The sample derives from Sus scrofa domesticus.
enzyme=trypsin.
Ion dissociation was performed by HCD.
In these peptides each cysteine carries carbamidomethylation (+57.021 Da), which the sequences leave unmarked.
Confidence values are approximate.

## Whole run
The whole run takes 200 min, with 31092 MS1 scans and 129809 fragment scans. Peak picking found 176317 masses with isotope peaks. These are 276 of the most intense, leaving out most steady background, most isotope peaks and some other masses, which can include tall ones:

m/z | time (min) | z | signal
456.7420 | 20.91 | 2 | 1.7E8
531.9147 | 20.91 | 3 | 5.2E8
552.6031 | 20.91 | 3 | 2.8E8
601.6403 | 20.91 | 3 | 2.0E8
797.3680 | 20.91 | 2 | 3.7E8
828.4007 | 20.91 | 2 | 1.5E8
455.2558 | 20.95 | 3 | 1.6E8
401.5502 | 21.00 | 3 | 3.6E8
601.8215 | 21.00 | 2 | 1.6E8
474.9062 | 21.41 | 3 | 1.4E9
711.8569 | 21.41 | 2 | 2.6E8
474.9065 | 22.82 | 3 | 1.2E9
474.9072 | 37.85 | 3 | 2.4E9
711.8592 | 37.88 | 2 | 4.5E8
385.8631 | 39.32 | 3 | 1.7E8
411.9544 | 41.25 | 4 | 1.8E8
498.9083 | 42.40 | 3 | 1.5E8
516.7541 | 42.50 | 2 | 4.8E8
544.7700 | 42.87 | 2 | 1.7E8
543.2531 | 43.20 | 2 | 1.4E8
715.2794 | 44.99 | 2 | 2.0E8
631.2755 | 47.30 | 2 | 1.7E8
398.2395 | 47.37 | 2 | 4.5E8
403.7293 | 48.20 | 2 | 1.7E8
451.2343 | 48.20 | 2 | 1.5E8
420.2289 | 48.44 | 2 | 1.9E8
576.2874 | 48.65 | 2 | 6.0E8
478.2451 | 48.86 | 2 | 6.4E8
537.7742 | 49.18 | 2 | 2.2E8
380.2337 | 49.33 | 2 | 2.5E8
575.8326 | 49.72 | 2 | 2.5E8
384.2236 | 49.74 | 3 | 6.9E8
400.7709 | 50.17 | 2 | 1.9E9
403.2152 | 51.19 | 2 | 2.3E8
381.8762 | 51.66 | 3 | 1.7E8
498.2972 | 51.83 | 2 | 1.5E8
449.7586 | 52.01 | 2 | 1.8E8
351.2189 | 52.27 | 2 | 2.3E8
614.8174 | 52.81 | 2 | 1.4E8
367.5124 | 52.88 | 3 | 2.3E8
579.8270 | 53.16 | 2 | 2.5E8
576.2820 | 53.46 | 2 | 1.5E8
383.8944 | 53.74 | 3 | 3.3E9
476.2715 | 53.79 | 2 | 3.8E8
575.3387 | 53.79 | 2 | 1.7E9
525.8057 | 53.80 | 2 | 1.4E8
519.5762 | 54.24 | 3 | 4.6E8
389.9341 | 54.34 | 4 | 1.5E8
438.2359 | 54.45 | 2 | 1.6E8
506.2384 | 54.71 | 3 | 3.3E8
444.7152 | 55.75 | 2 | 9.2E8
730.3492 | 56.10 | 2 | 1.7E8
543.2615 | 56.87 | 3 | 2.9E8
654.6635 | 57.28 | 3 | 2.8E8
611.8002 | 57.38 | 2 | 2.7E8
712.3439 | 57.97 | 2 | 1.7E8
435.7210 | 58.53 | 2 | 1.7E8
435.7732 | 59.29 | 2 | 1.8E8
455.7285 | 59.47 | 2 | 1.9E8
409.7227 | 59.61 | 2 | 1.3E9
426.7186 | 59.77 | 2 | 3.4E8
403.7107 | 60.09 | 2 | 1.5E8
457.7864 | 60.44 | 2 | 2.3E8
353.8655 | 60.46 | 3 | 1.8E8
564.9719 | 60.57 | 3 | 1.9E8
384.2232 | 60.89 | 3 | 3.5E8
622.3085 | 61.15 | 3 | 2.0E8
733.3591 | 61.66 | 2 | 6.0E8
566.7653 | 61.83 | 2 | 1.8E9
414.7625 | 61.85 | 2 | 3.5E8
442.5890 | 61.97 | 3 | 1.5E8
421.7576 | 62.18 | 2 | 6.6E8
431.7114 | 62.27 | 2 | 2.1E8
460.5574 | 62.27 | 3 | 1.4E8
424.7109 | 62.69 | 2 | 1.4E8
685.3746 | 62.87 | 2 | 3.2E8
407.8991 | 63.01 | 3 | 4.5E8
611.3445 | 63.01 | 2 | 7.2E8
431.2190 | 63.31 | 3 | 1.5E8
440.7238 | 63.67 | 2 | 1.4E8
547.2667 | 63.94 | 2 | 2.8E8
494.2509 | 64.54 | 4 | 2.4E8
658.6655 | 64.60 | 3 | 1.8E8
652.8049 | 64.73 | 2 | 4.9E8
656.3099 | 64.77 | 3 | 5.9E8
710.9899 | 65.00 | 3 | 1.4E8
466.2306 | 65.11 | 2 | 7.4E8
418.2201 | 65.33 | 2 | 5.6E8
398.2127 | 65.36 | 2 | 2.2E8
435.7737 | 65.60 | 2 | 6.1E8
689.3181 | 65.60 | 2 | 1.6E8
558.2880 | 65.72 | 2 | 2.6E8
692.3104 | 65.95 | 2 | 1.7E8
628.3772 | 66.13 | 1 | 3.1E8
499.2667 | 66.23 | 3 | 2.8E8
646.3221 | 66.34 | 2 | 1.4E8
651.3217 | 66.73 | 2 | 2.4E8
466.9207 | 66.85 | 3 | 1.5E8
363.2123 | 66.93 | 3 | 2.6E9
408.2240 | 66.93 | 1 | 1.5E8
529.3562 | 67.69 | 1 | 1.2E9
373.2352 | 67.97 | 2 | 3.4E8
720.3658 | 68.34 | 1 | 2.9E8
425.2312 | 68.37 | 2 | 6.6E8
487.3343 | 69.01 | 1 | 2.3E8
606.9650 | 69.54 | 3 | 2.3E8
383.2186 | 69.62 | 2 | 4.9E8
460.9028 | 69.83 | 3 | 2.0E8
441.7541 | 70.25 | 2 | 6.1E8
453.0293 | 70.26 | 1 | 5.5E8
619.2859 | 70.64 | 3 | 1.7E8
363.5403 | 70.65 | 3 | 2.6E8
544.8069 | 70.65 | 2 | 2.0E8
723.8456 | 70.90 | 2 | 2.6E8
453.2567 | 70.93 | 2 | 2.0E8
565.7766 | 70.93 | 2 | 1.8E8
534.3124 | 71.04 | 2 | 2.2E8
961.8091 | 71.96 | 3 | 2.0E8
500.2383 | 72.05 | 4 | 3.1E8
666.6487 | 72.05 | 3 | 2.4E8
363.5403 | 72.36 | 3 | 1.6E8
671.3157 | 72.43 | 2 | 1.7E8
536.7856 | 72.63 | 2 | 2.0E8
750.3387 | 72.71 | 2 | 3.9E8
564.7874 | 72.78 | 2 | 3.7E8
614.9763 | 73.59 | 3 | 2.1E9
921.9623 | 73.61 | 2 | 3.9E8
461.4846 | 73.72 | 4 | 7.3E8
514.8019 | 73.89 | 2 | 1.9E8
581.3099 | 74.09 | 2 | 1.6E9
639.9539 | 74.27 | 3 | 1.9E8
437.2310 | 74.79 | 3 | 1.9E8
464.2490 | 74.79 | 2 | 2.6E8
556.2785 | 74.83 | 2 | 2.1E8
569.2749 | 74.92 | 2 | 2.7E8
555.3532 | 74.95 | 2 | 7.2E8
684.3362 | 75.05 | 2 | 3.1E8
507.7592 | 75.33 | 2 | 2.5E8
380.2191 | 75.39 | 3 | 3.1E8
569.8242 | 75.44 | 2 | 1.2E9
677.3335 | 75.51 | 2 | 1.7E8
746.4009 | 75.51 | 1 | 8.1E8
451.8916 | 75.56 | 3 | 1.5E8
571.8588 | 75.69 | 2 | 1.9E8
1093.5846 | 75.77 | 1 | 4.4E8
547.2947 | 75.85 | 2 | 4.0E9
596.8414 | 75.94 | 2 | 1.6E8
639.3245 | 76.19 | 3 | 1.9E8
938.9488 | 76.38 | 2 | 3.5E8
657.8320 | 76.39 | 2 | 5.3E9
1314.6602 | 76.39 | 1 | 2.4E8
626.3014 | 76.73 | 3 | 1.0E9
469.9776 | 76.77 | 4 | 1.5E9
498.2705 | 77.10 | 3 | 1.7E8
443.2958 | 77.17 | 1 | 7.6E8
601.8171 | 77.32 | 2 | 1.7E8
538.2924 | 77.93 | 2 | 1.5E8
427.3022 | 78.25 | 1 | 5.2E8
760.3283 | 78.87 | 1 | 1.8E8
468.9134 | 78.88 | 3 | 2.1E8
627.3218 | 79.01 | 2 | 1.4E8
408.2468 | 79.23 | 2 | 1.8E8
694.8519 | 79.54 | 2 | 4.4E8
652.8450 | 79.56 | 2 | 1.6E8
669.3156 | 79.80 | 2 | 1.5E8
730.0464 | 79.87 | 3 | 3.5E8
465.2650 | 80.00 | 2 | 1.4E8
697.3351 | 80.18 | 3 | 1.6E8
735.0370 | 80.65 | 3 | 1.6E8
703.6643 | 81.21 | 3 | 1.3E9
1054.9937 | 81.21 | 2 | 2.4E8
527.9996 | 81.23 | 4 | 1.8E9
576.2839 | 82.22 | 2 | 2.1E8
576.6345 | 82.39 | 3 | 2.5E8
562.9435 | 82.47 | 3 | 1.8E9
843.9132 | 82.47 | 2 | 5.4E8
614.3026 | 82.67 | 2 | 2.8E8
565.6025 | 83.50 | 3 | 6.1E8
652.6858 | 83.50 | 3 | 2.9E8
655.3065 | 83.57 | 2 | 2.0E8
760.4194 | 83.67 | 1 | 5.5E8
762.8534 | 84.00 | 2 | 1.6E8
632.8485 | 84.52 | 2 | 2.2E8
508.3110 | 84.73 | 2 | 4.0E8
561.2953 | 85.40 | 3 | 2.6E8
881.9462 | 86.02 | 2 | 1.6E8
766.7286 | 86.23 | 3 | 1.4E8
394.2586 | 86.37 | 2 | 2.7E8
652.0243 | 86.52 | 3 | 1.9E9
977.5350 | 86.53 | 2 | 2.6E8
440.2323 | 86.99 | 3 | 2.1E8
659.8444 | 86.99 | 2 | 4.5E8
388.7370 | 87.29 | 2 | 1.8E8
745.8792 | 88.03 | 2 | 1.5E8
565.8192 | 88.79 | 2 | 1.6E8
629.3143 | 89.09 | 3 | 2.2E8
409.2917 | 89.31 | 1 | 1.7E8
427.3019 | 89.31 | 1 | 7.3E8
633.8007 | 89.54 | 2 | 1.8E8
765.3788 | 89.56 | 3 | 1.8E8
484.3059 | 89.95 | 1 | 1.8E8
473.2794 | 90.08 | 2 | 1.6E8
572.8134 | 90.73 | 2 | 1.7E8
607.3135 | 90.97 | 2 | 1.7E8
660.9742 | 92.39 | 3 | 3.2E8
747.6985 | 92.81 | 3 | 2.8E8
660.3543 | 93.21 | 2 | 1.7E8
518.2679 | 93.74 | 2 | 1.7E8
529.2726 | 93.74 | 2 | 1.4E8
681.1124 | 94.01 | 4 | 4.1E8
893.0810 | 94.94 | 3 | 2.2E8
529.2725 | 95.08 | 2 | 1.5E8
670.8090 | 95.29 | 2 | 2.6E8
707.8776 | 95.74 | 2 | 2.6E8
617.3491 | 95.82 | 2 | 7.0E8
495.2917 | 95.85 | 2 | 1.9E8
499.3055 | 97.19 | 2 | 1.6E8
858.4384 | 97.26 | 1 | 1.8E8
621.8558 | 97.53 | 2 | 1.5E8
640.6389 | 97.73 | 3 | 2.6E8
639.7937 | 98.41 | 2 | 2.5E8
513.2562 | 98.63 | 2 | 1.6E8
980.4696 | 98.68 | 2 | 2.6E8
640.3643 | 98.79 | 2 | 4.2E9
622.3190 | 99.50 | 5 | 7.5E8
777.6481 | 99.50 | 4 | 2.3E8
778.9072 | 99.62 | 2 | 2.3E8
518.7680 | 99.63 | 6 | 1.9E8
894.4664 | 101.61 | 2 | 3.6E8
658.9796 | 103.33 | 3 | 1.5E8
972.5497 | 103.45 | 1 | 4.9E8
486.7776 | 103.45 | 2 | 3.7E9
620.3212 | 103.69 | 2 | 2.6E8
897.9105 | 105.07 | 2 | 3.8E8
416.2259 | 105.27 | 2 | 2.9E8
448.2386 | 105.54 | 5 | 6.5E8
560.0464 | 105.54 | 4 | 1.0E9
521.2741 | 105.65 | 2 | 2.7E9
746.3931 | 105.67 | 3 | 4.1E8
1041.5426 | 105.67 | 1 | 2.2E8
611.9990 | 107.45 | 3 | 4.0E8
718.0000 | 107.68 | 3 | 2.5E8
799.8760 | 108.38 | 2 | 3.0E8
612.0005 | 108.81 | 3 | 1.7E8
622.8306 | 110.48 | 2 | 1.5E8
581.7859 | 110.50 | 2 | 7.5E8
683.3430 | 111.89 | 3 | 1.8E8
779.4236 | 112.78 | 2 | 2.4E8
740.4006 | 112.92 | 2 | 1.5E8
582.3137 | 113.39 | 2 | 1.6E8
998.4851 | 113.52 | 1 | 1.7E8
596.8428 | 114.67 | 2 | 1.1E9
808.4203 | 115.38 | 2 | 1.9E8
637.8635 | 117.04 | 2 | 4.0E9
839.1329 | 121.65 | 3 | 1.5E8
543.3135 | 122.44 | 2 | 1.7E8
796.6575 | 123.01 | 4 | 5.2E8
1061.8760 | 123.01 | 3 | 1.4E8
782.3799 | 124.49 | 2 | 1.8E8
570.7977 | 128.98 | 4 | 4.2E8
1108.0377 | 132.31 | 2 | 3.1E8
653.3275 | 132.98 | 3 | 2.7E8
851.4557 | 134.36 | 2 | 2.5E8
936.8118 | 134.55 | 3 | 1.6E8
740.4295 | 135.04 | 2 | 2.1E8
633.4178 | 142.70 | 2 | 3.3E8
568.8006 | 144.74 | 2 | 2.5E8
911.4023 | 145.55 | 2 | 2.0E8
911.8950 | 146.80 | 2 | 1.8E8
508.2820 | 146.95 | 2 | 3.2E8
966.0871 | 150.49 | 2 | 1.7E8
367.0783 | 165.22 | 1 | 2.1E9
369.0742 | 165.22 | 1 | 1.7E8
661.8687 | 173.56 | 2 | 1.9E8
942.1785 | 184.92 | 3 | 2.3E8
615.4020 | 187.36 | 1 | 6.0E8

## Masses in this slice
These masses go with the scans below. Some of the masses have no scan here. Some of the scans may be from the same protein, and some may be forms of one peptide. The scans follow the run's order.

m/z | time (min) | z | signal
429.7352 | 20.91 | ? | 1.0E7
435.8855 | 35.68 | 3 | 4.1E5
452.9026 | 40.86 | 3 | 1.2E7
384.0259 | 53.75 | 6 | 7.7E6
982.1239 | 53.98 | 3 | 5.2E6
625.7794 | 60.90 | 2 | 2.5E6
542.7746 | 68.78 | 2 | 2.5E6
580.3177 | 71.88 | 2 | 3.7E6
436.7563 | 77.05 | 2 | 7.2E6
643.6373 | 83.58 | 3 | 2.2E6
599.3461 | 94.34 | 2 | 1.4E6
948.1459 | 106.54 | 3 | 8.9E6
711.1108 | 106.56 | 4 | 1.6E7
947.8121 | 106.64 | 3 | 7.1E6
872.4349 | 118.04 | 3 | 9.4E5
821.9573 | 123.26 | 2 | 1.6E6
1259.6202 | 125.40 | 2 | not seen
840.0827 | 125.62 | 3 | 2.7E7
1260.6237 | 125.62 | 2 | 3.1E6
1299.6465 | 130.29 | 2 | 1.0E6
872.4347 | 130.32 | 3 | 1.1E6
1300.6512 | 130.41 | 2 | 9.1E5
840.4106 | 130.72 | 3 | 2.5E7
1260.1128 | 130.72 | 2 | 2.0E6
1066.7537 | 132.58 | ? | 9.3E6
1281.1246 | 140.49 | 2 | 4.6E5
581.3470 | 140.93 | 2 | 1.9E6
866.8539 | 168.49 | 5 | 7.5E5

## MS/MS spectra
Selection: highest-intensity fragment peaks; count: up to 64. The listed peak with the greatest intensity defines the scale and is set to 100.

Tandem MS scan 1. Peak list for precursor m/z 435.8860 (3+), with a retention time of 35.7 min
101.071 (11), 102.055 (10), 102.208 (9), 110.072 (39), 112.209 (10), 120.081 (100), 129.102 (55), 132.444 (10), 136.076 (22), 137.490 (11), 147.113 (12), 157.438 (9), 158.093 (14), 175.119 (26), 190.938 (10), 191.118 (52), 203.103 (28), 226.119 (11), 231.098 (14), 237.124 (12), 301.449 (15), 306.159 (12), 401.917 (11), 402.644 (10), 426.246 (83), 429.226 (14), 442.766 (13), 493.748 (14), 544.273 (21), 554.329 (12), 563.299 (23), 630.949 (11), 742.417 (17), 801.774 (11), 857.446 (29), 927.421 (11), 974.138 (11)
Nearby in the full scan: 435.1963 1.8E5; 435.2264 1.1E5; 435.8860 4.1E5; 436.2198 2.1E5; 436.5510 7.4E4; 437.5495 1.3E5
Peak annotations:
- 175.119: y1 +R
- 426.246: y4 +PGP
- 742.417: y7 +STK
- 857.446: y8 +D
- 429.226: y8 2+
- 493.748: y9 2+ +E
- 544.273: y10 2+ +T
- 158.093: y1-NH3
- 191.118: a2
- 203.103: internal TE-CO
- 231.098: internal TE
- 102.055: Imm-E
- 120.081: Imm-F
Peptide call: AFTEDSTKPGPR
Reliability: 0.99
Source protein: Olfactomedin-like domain-containing protein (A0A8D0P0F8)

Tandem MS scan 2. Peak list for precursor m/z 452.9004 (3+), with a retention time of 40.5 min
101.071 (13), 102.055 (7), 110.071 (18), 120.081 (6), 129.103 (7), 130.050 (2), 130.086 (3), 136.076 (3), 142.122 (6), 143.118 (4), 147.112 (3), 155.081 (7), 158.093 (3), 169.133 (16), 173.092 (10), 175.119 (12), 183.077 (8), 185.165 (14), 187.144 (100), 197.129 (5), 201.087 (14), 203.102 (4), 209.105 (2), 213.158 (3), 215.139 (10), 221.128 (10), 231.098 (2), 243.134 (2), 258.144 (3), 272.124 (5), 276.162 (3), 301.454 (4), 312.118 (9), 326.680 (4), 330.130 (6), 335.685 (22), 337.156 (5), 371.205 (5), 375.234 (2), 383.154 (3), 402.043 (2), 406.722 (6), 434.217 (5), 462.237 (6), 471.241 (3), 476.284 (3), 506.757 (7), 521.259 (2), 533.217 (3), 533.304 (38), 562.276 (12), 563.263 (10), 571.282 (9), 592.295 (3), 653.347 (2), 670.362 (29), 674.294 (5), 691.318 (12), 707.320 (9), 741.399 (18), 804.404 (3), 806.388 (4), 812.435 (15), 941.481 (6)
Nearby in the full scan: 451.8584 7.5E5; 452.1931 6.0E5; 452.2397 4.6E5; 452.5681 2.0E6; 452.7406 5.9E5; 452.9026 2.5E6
Peak annotations:
- 175.119: y1 +R
- 276.162: y2 +T
- 375.234: y3 +V
- 476.284: y4 +T
- 533.304: y5 +G
- 670.362: y6 +H
- 335.685: y6 2+
- 741.399: y7 +A
- 371.205: y7 2+
- 812.435: y8 +A
- 406.722: y8 2+
- 941.481: y9 +E
- 471.241: y9 2+
- 506.757: y10 2+ +A
- 571.282: y11 2+ +E
- 215.139: b2 +TI
- 158.093: y1-NH3
- 326.680: y6-H2O 2+
- 462.237: y9-H2O 2+
- 562.276: y11-H2O 2+
- 197.129: b2-H2O
- 187.144: a2
- 173.092: internal EA-CO
- 183.077: internal EA-H2O
- 201.087: internal EA
- 209.105: internal AH
- 243.134: internal IE
- 258.144: internal GTV
- 272.124: internal AEA
- 312.118: internal EAE-H2O
- 330.130: internal EAE
- 102.055: Imm-E
- 110.071: Imm-H
Peptide call: TIEAEAAHGTVTR isolated at M+1
Reliability: 0.90
Source protein: Isocitrate dehydrogenase [NADP], mitochondrial (IDH2, P33198)
Likely co-fragmented peptide: VLQEVCR (2+), giving b2 213.158, y3 434.217, y4 563.263, y5 691.318, y6 804.404

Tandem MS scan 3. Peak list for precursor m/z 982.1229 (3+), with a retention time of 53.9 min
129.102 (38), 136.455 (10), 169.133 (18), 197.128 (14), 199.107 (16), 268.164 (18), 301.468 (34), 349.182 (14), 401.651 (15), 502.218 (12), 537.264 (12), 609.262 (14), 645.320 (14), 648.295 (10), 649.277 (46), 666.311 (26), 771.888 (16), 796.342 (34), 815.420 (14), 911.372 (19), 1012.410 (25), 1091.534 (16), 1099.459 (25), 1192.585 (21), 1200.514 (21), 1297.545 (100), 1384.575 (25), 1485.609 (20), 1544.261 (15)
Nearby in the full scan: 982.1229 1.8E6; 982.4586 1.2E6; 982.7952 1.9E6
Peak annotations:
- 349.182: y3 +SSR
- 796.342: y8
- 911.372: y9 +D
- 1012.410: y10 +T
- 1099.459: y11 +S
- 1200.514: y12 +T
- 1297.545: y13 +P
- 649.277: y13 2+
- 1384.575: y14 +S
- 1485.609: y15 +T
- 537.264: b5
- 666.311: b6 +E
- 1091.534: b10
- 1192.585: b11 +T
- 645.320: b12 2+ +P
- 648.295: b6-H2O
- 771.888: b15-H2O 2+
- 815.420: b16-H2O 2+
- 169.133: internal PV-CO
- 197.128: internal PV
- 199.107: internal TP
- 268.164: internal PVA
Peptide call: [-17.0265]-QEKPAEKPAETPVATSPTSTDSTSGDSSR
Reliability: 0.99
Source protein: UV excision repair protein RAD23 (A0A480DNV8)

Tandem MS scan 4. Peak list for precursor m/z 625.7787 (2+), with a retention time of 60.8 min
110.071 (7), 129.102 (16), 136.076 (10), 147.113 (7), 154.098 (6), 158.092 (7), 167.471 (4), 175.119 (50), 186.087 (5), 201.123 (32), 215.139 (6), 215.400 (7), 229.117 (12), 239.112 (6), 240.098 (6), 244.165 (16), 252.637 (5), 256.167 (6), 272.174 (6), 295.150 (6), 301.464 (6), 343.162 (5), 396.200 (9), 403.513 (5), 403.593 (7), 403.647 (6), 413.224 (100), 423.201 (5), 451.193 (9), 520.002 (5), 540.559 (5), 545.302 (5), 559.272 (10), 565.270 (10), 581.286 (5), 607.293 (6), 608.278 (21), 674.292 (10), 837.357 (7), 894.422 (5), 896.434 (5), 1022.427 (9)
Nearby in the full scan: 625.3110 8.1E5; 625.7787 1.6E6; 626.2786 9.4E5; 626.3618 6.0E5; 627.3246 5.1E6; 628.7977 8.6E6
Peak annotations:
- 147.113: y1 +K
- 244.165: y2 +P
- 559.272: y5 +GEE
- 674.292: y6 +N[+0.9840]
- 837.357: y7 +Y
- 1022.427: y9 +NA
- 229.117: b2 +DI
- 343.162: b3 +N
- 129.102: y1-H2O
- 201.123: a2
- 136.076: Imm-Y
Peptide call: DINAYN[+0.9840]GEEPK
Reliability: 0.98
Source protein: Peroxiredoxin-6 (PRDX6, Q9TSX9)

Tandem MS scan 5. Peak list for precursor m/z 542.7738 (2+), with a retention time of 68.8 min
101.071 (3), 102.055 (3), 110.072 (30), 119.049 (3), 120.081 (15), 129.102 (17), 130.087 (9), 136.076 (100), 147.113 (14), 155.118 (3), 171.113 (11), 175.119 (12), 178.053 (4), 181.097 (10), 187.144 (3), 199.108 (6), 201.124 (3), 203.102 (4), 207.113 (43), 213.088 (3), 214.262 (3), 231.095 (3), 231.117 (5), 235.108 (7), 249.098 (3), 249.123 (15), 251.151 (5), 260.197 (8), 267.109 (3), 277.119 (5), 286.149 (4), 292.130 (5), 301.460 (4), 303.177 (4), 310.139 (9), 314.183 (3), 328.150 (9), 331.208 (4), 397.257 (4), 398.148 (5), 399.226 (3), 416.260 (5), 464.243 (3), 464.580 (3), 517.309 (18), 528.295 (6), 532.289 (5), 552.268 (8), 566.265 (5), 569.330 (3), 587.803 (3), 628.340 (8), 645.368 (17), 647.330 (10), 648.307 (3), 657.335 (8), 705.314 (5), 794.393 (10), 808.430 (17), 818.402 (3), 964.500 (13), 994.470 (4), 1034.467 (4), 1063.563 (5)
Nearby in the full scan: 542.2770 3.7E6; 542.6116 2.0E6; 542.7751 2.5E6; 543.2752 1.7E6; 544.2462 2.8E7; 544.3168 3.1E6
Peak annotations:
- 175.119: y1 +R
- 303.177: y2 +Q
- 416.260: y3 +L
- 517.309: y4 +T
- 645.368: y5 +Q
- 808.430: y6 +Y
- 277.119: b2 +EF
- 286.149: y2-NH3
- 628.340: y5-NH3
- 314.183: y5-H2O 2+
- 102.055: a1
- 249.123: a2
- 101.071: Imm-Q
- 120.081: Imm-F
- 136.076: Imm-Y
Peptide call: EFYQTLQR
Reliability: 0.99
Source protein: Kynurenine formamidase (AFMID, A0A480L247)
Likely co-fragmented peptide: YAPTEVGLHEMHIK (3+), giving y1 147.113, b2 235.108, y2 260.197, y3 397.257, y4 528.295, y5 657.335, y6 794.393, y8 964.500

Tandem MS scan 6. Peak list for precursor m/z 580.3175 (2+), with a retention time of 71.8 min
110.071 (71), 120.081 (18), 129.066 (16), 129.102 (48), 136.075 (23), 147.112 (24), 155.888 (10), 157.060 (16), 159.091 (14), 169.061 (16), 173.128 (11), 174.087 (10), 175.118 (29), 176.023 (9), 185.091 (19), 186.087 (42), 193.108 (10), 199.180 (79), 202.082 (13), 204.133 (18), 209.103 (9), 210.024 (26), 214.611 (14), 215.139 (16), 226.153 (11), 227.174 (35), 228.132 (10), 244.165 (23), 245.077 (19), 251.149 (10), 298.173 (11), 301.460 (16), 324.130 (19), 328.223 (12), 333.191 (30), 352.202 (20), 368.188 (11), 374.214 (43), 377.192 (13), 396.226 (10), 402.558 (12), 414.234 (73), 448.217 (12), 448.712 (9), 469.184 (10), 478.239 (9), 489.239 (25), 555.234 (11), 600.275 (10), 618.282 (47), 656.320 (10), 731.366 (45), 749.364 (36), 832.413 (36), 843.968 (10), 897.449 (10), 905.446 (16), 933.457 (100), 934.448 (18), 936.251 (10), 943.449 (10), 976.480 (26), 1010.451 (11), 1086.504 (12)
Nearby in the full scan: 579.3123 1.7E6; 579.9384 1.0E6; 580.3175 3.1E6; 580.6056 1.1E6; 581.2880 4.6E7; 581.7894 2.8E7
Peak annotations:
- 175.118: y1 +R
- 374.214: y3 +AQ
- 489.239: y4 +D
- 618.282: y5 +E
- 731.366: y6 +L
- 832.413: y7 +T
- 933.457: y8 +T
- 227.174: b2 +LL
- 328.223: b3 +T
- 600.275: y5-H2O
- 199.180: a2
Peptide call: LLTTLEDAQR
Reliability: 0.99
Source protein: Kynurenine formamidase (AFMID, A0A480L247)

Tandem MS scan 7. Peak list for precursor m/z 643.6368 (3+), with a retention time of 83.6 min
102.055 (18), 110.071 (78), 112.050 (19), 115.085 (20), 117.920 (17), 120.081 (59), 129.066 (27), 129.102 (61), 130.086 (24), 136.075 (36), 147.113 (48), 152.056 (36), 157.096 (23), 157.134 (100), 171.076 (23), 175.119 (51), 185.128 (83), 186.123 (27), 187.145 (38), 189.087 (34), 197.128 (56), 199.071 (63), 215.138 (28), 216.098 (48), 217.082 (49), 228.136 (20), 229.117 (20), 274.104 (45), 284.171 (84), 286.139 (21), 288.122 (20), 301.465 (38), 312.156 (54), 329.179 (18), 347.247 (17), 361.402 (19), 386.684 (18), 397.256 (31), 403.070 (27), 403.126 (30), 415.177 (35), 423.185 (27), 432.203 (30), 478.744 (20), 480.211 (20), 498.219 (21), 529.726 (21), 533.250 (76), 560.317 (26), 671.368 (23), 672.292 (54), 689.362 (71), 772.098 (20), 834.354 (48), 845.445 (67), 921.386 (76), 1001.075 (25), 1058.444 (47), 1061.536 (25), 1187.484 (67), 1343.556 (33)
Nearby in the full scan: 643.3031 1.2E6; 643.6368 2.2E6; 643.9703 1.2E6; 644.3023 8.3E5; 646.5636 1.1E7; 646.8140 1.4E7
Peak annotations:
- 175.119: y1 +R
- 432.203: y3 +PC
- 533.250: y4 +T
- 834.354: y6 +WD
- 921.386: y7 +S
- 1058.444: y8 +H
- 529.726: y8 2+
- 1187.484: y9 +E
- 672.292: y11 2+ +GV
- 185.128: b2 +IA
- 415.177: y3-NH3
- 157.134: a2
- 286.139: internal GVE
- 102.055: Imm-E
- 110.071: Imm-H
Peptide call: IAADTLGVEHSWDTPCR isolated at M+1
Reliability: 0.99
Source protein: Olfactomedin-like domain-containing protein (A0A8D0P0F8)

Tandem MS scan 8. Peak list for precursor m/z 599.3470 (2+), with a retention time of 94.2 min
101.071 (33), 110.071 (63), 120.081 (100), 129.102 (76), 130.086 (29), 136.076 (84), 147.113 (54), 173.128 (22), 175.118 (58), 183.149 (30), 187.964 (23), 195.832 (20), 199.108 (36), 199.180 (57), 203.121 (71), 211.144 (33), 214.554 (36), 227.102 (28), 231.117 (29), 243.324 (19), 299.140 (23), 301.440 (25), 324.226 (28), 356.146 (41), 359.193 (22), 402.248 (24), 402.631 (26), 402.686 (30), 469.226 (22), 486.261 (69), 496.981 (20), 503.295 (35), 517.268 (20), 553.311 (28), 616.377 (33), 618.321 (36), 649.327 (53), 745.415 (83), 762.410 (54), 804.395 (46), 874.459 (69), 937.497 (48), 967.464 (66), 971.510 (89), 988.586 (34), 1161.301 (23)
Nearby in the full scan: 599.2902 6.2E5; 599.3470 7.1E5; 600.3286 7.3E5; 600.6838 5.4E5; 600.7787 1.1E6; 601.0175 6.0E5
Peak annotations:
- 175.118: y1 +R
- 402.248: y3 +NL
- 503.295: y4 +T
- 616.377: y5 +I
- 745.415: y6 +E
- 874.459: y7 +E
- 971.510: y8 +P
- 486.261: y8 2+
- 324.226: b3 +ILP
- 199.180: a2
- 356.146: internal PEE
- 469.226: internal LPEE
Peptide call: ILPEEITNLR
Reliability: 0.99
Source protein: Leucine-rich repeat protein SHOC-2 (LRRC40, A0A287BGK6)
Likely co-fragmented peptide: MVYWTDVAGR (2+), giving b2 231.117, y5 517.268, y6 618.321, y7 804.395, y8 967.464

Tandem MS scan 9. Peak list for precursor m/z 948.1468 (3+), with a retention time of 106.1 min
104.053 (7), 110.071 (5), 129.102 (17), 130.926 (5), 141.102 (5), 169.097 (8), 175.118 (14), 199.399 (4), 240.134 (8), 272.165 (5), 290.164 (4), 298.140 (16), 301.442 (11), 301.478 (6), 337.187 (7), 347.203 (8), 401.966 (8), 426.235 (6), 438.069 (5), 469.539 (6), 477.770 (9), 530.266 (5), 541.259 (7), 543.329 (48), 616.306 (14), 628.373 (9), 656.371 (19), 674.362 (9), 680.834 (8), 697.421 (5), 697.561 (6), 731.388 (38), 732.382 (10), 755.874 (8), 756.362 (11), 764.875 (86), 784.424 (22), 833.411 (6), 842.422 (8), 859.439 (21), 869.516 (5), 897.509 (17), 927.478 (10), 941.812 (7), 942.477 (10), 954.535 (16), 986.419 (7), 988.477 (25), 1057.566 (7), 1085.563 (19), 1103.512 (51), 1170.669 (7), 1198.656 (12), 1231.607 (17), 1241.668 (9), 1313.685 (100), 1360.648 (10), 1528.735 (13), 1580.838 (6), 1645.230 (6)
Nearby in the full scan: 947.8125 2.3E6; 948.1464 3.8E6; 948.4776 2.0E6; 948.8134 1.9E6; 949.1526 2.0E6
Peak annotations:
- 175.118: y1 +R
- 347.203: y3 +TA
- 543.329: y5 +PV
- 272.165: y5 2+
- 674.362: y6 +M
- 731.388: y7 +G
- 859.439: y8 +Q
- 988.477: y9 +E
- 1103.512: y10 +D
- 1231.607: y11 +K
- 616.306: y11 2+
- 1360.648: y12 +E
- 680.834: y12 2+
- 1528.735: y14 +PA
- 764.875: y14 2+
- 656.371: b6
- 784.424: b7 +Q
- 897.509: b8 +L
- 954.535: b9 +G
- 477.770: b9 2+
- 1085.563: b10 +M
- 1198.656: b11 +L
- 1313.685: b12 +D
- 927.478: b17 2+
- 842.422: y8-NH3
- 755.874: y14-H2O 2+
- 756.362: y14-NH3 2+
- 732.382: b14-H2O 2+
- 628.373: a6
- 869.516: a8
- 1170.669: a11
- 941.812: parent-H2O 3+
- 141.102: internal PA-CO
- 169.097: internal PA
- 298.140: internal PAE
- 426.235: internal PAEK
- 541.259: internal PAEKD
- 104.053: Imm-M
Peptide call: SRDLAIQLGMLDPAEKDEQGMPVTAR isolated at M+1
Reliability: 0.99
Source protein: Peroxiredoxin-6 (PRDX6, Q9TSX9)

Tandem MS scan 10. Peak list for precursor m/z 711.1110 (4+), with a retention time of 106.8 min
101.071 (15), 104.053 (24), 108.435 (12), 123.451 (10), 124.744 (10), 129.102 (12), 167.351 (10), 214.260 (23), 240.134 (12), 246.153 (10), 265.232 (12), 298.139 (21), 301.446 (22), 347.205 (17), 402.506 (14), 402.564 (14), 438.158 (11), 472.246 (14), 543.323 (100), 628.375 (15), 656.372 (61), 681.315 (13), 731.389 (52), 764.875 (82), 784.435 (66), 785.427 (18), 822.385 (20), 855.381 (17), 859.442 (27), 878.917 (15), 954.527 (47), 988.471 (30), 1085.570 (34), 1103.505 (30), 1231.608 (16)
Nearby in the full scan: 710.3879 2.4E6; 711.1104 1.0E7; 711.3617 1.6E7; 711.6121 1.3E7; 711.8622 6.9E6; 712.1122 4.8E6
Peak annotations:
- 246.153: y2 +AR
- 347.205: y3 +T
- 543.323: y5 +PV
- 731.389: y7 +GM
- 859.442: y8 +Q
- 988.471: y9 +E
- 1103.505: y10 +D
- 1231.608: y11 +K
- 764.875: y14 2+ +PAE
- 822.385: y15 2+ +D
- 878.917: y16 2+ +L
- 472.246: b4
- 656.372: b6 +AI
- 784.435: b7 +Q
- 954.527: b9 +LG
- 1085.570: b10 +M
- 628.375: a6
- 298.139: internal PAE
- 101.071: Imm-Q
- 104.053: Imm-M
Peptide call: SRDLAIQLGMLDPAEKDEQGMPVTAR
Reliability: 0.99
Source protein: Peroxiredoxin-6 (PRDX6, Q9TSX9)

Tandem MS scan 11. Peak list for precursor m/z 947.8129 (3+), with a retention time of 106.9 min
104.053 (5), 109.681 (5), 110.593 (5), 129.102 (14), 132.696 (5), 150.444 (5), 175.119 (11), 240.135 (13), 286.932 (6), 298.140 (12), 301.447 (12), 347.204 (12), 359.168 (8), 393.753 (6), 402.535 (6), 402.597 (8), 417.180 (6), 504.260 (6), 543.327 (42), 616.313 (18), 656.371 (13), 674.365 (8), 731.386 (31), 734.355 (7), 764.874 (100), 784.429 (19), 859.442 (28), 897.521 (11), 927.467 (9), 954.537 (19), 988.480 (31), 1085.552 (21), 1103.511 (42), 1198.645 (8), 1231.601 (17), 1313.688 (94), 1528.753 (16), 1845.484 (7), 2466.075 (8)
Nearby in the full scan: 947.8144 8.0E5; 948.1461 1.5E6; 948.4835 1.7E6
Same neutral mass as scan 10, at another charge and at about the same time. Shared peaks include that scan's y3, y5, y7, y8, y9, y10, y11 and y14 2+.
Peak annotations:
- 175.119: y1 +R
- 347.204: y3 +TA
- 543.327: y5 +PV
- 674.365: y6 +M
- 731.386: y7 +G
- 859.442: y8 +Q
- 988.480: y9 +E
- 1103.511: y10 +D
- 1231.601: y11 +K
- 616.313: y11 2+
- 1528.753: y14 +PAE
- 764.874: y14 2+
- 359.168: b3 +SRD
- 656.371: b6 +LAI
- 784.429: b7 +Q
- 897.521: b8 +L
- 954.537: b9 +G
- 1198.645: b11 +ML
- 1313.688: b12 +D
- 927.467: b17 2+
- 298.140: internal PAE
- 417.180: internal GMLD
- 104.053: Imm-M
Peptide call: SRDLAIQLGMLDPAEKDEQGMPVTAR
Reliability: 0.99
Source protein: Peroxiredoxin-6 (PRDX6, Q9TSX9)

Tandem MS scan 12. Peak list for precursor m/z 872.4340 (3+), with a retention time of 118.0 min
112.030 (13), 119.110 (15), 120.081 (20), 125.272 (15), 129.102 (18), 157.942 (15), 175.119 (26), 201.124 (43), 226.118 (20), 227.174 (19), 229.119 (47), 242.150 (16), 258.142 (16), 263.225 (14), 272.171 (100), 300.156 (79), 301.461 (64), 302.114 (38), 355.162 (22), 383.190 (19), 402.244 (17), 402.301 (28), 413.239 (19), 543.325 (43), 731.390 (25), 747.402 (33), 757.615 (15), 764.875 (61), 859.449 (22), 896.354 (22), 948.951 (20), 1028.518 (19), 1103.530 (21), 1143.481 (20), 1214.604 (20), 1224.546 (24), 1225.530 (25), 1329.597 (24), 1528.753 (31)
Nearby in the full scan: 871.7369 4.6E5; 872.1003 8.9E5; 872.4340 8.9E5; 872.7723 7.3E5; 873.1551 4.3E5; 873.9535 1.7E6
Peak annotations:
- 175.119: y1 +R
- 543.325: y5
- 272.171: y5 2+
- 731.390: y7 +GM
- 859.449: y8 +Q
- 1103.530: y10 +DE
- 1528.753: y14
- 764.875: y14 2+
- 229.119: b2 +DL
- 300.156: b3 +A
- 413.239: b4 +I
- 1214.604: y11-NH3
- 201.124: a2
- 242.150: internal IQ
Peptide call: DLAIQLGM[+15.9949]LDPAEKDEQGMPVTAR isolated at M+1
Reliability: 0.90
Source protein: Peroxiredoxin-6 (PRDX6, Q9TSX9)

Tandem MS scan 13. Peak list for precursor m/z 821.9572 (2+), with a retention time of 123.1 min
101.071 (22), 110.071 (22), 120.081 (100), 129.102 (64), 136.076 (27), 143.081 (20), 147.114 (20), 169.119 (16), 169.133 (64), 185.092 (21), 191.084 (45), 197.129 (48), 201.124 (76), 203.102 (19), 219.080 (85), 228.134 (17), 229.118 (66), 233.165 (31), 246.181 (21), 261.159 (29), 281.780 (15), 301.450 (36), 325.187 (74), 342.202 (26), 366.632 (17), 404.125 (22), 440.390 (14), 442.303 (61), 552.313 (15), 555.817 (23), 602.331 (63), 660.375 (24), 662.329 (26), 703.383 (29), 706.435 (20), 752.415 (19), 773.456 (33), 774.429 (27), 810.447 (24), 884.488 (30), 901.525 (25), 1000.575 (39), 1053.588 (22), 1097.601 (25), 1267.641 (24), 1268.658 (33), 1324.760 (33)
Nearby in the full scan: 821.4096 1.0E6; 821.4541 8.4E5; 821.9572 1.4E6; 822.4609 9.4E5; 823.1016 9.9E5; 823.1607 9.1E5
Peak annotations:
- 147.114: y1 +K
- 246.181: y2 +V
- 442.303: y4 +PV
- 660.375: y6 +SM
- 773.456: y7 +L
- 901.525: y8 +Q
- 1000.575: y9 +V
- 1324.760: y12 +PVQ
- 219.080: b2 +SM
- 129.102: y1-H2O
- 884.488: y8-NH3
- 555.817: y10-H2O 2+
- 191.084: a2
- 325.187: internal PVQ
- 552.313: internal PVQVQ
- 101.071: Imm-Q
Peptide call: SMVPVQVQLSMPVVK isolated at M+1
Reliability: 0.99
Source protein: Regulator of chromosome condensation (RCC1, A0A4X1TIQ9)

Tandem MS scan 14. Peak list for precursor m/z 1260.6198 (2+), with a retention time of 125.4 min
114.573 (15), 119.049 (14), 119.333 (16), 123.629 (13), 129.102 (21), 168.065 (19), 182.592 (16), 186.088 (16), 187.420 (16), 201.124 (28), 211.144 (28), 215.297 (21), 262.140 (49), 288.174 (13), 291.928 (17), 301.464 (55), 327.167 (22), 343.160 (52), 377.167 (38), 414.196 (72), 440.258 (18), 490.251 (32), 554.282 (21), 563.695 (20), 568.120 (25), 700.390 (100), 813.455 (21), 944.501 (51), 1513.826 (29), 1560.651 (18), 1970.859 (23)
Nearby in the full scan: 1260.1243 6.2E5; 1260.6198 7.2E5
Peak annotations:
- 262.140: y2 +DK
- 377.167: y3 +D
- 490.251: y4 +I
- 700.390: y6 +PI
- 944.501: y8 +PF
- 343.160: b3 +DIN
- 414.196: b4 +A
- 129.102: y1-H2O
- 201.124: a2
- 186.088: internal NA
- 211.144: internal LP
- 554.282: internal PIIDD
Peptide call: DINAYNGEEPKETLPFPIIDDK isolated at M+2
Reliability: 0.65
Other contenders: DINAYN[+0.9840]GEEPKETLPFPIIDDK isolated at M+1 (confidence 0.25)
Source protein: Peroxiredoxin-6 (PRDX6, Q9TSX9)

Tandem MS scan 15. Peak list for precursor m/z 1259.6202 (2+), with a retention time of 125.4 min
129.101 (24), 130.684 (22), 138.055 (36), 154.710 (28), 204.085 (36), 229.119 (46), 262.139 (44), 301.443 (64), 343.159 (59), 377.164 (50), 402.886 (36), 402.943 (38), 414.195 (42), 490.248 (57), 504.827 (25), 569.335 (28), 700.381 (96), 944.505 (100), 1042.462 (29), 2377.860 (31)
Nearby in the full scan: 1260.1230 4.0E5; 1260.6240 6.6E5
Peak annotations:
- 262.139: y2 +DK
- 377.164: y3 +D
- 490.248: y4 +I
- 700.381: y6 +PI
- 944.505: y8 +PF
- 229.119: b2 +DI
- 343.159: b3 +N
- 414.195: b4 +A
- 129.101: y1-H2O
Peptide call: DINAYNGEEPKETLPFPIIDDK
Reliability: 0.90
Source protein: Peroxiredoxin-6 (PRDX6, Q9TSX9)

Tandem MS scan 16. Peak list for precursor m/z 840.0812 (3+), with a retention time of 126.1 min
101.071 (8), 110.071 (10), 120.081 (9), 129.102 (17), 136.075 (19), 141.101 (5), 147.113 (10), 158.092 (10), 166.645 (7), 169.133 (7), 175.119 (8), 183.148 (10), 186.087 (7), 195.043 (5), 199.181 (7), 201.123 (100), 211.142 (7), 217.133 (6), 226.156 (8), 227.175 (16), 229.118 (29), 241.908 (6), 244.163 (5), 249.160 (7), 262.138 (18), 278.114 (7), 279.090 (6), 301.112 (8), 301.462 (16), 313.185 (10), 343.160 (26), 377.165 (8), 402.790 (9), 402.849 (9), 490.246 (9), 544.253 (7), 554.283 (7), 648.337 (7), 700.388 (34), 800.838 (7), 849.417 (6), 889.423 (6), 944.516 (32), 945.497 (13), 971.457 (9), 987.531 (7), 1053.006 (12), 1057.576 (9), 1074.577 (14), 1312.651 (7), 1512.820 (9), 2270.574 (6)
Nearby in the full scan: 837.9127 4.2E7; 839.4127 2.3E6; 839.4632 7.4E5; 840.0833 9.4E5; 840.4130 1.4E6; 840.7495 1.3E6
Same neutral mass as scan 15, in a different charge state. Recurring here: scan 15's b2, b3, y2, y3, y4, y6 and y8.
Peak annotations:
- 147.113: y1 +K
- 262.138: y2 +D
- 377.165: y3 +D
- 490.246: y4 +I
- 700.388: y6 +PI
- 944.516: y8 +PF
- 1057.576: y9 +L
- 1512.820: y13
- 1053.006: y18 2+
- 229.118: b2 +DI
- 343.160: b3 +N
- 129.102: y1-H2O
- 201.123: a2
- 158.092: internal NA-CO
- 183.148: internal LP-CO
- 186.087: internal NA
- 199.181: internal II-CO
- 211.142: internal LP
- 226.156: internal PK
- 227.175: internal II
- 278.114: internal YN
- 301.112: internal NGE
- 554.283: internal PIIDD
- 120.081: Imm-F
- 136.075: Imm-Y
Peptide call: DINAYNGEEPKETLPFPIIDDK
Reliability: 0.99
Source protein: Peroxiredoxin-6 (PRDX6, Q9TSX9)

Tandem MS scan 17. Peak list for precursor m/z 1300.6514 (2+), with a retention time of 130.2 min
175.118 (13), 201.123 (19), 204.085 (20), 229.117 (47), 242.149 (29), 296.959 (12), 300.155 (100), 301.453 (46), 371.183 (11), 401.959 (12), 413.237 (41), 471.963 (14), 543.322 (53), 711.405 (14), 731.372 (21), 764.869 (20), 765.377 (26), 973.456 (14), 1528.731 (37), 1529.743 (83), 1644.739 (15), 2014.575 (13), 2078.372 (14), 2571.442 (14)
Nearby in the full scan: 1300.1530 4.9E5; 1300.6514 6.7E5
Peak annotations:
- 175.118: y1 +R
- 543.322: y5
- 731.372: y7 +GM
- 1528.731: y14
- 764.869: y14 2+
- 229.117: b2 +DL
- 300.155: b3 +A
- 413.237: b4 +I
- 711.405: b7 +QLG
- 201.123: a2
- 242.149: internal IQ
- 765.377: y14 2+ isotope
- 1529.743: y14 isotope
Peptide call: DLAIQLGMLDPAEKDEQGMPVTAR isolated at M+2
Reliability: 0.85
Source protein: Peroxiredoxin-6 (PRDX6, Q9TSX9)

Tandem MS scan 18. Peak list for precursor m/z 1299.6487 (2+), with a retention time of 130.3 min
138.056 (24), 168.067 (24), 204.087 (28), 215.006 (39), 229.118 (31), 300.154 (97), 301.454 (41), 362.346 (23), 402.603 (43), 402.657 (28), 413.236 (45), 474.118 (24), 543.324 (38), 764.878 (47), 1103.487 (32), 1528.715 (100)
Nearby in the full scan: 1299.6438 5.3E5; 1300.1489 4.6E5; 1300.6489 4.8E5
Relative to scan 10, the neutral mass is about 243.13 Da lighter. Recurring here: scan 10's y5 and y14 2+. Moved by the same mass: scan 10's b4 to 229.118 (b2 here), b6 to 413.236 (b4 here).
Peak annotations:
- 543.324: y5
- 1528.715: y14
- 764.878: y14 2+
- 229.118: b2 +DL
- 300.154: b3 +A
- 413.236: b4 +I
Peptide call: DLAIQLGMLDPAEKDEQGMPVTAR
Reliability: 0.60
Source protein: Peroxiredoxin-6 (PRDX6, Q9TSX9), if the peptide is right

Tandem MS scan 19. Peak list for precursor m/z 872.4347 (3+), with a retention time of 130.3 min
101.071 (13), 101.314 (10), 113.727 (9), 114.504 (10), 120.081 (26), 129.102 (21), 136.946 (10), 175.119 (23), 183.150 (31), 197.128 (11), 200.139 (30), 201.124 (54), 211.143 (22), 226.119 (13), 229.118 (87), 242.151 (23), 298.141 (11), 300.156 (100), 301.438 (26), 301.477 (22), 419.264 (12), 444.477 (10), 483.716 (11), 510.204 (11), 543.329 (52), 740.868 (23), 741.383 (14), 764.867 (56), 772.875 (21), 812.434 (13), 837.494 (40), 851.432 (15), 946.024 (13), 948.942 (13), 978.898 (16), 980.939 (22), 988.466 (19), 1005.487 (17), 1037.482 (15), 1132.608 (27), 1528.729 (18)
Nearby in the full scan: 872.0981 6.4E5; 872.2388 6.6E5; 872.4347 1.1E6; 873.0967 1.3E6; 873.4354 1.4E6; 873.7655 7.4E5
Peak annotations:
- 175.119: y1 +R
- 543.329: y5
- 1528.729: y14
- 764.867: y14 2+
- 1037.482: y19 2+
- 229.118: b2 +DL
- 300.156: b3 +A
- 201.124: a2
- 197.128: internal PV
- 242.151: internal IQ
- 298.141: internal PAE
- 101.071: Imm-Q
Peptide call: DLAIQLGM[+15.9949]LDPAEKDEQGMPVTAR isolated at M+1
Reliability: 0.80
Other contenders: DLAIQLGMLDPAEKDEQGM[+15.9949]PVTAR isolated at M+1 (confidence 0.05)
Source protein: Peroxiredoxin-6 (PRDX6, Q9TSX9)

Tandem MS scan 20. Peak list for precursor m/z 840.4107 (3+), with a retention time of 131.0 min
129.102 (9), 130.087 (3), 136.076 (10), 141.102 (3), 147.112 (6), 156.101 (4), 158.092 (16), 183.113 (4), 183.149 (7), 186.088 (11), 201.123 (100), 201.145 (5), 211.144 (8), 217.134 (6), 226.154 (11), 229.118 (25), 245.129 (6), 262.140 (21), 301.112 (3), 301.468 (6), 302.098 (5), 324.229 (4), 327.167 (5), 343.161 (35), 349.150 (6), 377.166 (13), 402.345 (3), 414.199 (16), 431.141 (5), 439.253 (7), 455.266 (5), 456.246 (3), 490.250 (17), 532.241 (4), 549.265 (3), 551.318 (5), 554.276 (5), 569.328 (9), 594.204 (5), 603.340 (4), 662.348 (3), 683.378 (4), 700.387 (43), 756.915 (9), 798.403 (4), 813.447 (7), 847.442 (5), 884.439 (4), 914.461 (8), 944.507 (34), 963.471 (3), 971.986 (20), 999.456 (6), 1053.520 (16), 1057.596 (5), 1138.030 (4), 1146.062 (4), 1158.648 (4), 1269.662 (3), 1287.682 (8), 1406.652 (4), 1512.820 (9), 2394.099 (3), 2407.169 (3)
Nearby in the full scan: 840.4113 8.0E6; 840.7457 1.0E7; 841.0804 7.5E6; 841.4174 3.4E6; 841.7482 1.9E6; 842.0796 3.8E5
Relative to scan 15, this peptide measures about 0.98 Da heavier. Recurring here: scan 15's b2, b3, b4, y2, y3, y4, y6 and y8.
Peak annotations:
- 147.112: y1 +K
- 262.140: y2 +D
- 377.166: y3 +D
- 490.250: y4 +I
- 603.340: y5 +I
- 700.387: y6 +P
- 944.507: y8 +PF
- 1057.596: y9 +L
- 1158.648: y10 +T
- 1287.682: y11 +E
- 1512.820: y13 +PK
- 756.915: y13 2+
- 971.986: y17 2+
- 1053.520: y18 2+ +Y
- 1146.062: y20 2+ +NA
- 229.118: b2 +DI
- 343.161: b3 +N
- 414.199: b4 +A
- 129.102: y1-H2O
- 130.087: y1-NH3
- 1269.662: y11-H2O
- 963.471: y17-NH3 2+
- 201.123: a2
- 158.092: internal NA-CO
- 183.149: internal LP-CO
- 186.088: internal NA
- 211.144: internal LP
- 217.134: internal PF-CO
- 226.154: internal PK
- 245.129: internal PF
- 302.098: internal N[+0.9840]GE
- 324.229: internal PII
- 349.150: internal NAY
- 431.141: internal N[+0.9840]GEE
- 439.253: internal PIID
- 455.266: internal LPFP
- 456.246: internal PKET
- 569.328: internal PKETL
- 683.378: internal PFPIID
- 136.076: Imm-Y
Peptide call: DINAYN[+0.9840]GEEPKETLPFPIIDDK
Reliability: 0.98
Source protein: Peroxiredoxin-6 (PRDX6, Q9TSX9)

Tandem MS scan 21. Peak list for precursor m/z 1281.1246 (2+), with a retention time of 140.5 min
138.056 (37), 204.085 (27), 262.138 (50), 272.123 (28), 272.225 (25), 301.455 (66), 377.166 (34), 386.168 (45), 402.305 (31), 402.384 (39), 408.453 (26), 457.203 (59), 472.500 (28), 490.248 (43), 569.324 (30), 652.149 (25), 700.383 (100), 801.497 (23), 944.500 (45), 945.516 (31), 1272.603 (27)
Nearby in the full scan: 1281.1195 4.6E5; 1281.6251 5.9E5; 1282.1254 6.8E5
Peak annotations:
- 262.138: y2 +DK
- 377.166: y3 +D
- 490.248: y4 +I
- 700.383: y6 +PI
- 944.500: y8 +PF
- 272.123: b2 +[+43.0058]-DI
- 386.168: b3 +N
- 457.203: b4 +A
- 1272.603: parent-NH3 2+
- 569.324: internal PKETL
Peptide call: [+43.0058]-DINAYNGEEPKETLPFPIIDDK
Reliability: 0.35
Source protein: Peroxiredoxin-6 (PRDX6, Q9TSX9), if the peptide is right

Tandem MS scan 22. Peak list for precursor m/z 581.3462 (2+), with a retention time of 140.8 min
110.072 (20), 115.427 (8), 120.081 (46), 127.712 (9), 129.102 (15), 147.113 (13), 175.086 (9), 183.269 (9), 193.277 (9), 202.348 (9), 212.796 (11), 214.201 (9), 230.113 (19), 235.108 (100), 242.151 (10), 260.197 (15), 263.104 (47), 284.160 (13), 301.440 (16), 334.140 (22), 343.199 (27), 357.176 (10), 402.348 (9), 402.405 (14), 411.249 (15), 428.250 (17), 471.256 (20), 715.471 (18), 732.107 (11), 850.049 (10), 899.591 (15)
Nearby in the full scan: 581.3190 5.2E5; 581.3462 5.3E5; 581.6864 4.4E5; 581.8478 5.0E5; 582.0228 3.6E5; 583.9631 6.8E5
Peak annotations:
- 147.113: y1 +K
- 260.197: y2 +L
- 715.471: y6
- 899.591: y8 +AL
- 263.104: b2 +DF
- 334.140: b3 +A
- 129.102: y1-H2O
- 235.108: a2
- 230.113: internal TQ
- 242.151: internal QI
- 343.199: internal LTQ
- 120.081: Imm-F
Peptide call: DFALTQIILK
Reliability: 0.99
Source protein: Kynurenine formamidase (AFMID, A0A480L247)

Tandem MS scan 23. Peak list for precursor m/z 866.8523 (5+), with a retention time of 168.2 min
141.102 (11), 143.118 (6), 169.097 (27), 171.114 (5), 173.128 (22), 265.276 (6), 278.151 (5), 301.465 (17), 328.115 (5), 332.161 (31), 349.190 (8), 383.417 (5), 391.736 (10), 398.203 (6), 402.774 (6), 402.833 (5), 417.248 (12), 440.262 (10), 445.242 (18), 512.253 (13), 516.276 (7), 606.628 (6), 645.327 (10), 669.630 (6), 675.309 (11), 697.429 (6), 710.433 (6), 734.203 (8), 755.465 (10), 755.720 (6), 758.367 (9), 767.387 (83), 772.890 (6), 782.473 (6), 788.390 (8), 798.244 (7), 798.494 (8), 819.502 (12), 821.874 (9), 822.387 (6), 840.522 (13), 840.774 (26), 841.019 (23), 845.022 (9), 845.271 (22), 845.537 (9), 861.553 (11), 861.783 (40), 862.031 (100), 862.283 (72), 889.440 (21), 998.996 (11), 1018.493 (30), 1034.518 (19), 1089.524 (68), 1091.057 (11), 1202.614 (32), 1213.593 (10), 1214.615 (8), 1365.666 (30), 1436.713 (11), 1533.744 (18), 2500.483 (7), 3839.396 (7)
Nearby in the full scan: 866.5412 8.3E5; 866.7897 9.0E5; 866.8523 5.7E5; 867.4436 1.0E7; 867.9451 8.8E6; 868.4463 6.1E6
Peak annotations:
- 1089.524: y9
- 1202.614: y10 +L
- 645.327: y11 2+ +S
- 889.440: y15 2+
- 173.128: a2
Peptide call: LSFISLELCM[+15.9949]LQKLTFLDLRNNFLNSLPEEMESLVR isolated at M+1
Reliability: 0.50
Source protein: Leucine-rich repeat protein SHOC-2 (LRRC40, A0A287BGK6), if the peptide is right

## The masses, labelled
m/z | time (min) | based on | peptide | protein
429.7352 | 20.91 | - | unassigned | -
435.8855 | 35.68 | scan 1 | AFTEDSTKPGPR | Olfactomedin-like domain-containing protein (A0A8D0P0F8)
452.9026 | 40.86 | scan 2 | TIEAEAAHGTVTR isolated at M+1 | IDH2
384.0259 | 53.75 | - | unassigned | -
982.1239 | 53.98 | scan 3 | [-17.0265]-QEKPAEKPAETPVATSPTSTDSTSGDSSR | UV excision repair protein RAD23 (A0A480DNV8)
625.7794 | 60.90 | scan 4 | DINAYN[+0.9840]GEEPK | PRDX6
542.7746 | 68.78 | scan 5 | EFYQTLQR | AFMID
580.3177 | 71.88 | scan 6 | LLTTLEDAQR | AFMID
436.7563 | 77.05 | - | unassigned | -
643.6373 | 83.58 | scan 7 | IAADTLGVEHSWDTPCR isolated at M+1 | Olfactomedin-like domain-containing protein (A0A8D0P0F8)
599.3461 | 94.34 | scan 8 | ILPEEITNLR | LRRC40
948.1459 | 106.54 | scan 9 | SRDLAIQLGMLDPAEKDEQGMPVTAR isolated at M+1 | PRDX6
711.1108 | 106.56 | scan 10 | SRDLAIQLGMLDPAEKDEQGMPVTAR | PRDX6
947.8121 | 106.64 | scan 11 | SRDLAIQLGMLDPAEKDEQGMPVTAR | PRDX6
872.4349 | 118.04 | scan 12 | DLAIQLGM[+15.9949]LDPAEKDEQGMPVTAR isolated at M+1 | PRDX6
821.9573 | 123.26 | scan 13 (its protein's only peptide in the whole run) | SMVPVQVQLSMPVVK isolated at M+1 | RCC1 (rests on one peptide)
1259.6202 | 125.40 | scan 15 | DINAYNGEEPKETLPFPIIDDK | PRDX6
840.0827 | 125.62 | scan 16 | DINAYNGEEPKETLPFPIIDDK | PRDX6
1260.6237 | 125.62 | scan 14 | DINAYNGEEPKETLPFPIIDDK isolated at M+2 (uncertain) | PRDX6
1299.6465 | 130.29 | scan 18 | DLAIQLGMLDPAEKDEQGMPVTAR (uncertain) | PRDX6, if the peptide is right
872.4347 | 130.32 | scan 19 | DLAIQLGM[+15.9949]LDPAEKDEQGMPVTAR isolated at M+1 (site uncertain) | PRDX6
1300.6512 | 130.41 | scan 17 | DLAIQLGMLDPAEKDEQGMPVTAR isolated at M+2 | PRDX6
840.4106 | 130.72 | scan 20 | DINAYN[+0.9840]GEEPKETLPFPIIDDK | PRDX6
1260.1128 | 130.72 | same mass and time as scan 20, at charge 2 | DINAYN[+0.9840]GEEPKETLPFPIIDDK | PRDX6
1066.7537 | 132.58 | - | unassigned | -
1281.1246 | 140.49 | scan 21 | [+43.0058]-DINAYNGEEPKETLPFPIIDDK (only a guess) | PRDX6, if the peptide is right
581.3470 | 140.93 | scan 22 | DFALTQIILK | AFMID
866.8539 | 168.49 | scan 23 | LSFISLELCM[+15.9949]LQKLTFLDLRNNFLNSLPEEMESLVR isolated at M+1 (only a guess) | LRRC40, if the peptide is right

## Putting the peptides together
- Scans 1 and 7: 2 peptides of Olfactomedin-like domain-containing protein (A0A8D0P0F8). These scans cover residues 194-205 and 297-313 of its 402 residues.
- Scans 4, 9, 10, 11, 12, 14, 15, 16, 17, 19 and 20: 4 peptides of Peroxiredoxin-6 (PRDX6, Q9TSX9). These scans cover residues 85-132 of its 224 residues. Scans 18 and 21 may belong here too.
- Scans 5, 6 and 22: 3 peptides of Kynurenine formamidase (AFMID, A0A480L247). These scans cover residues 222-231, 270-277 and 303-312 of its 319 residues.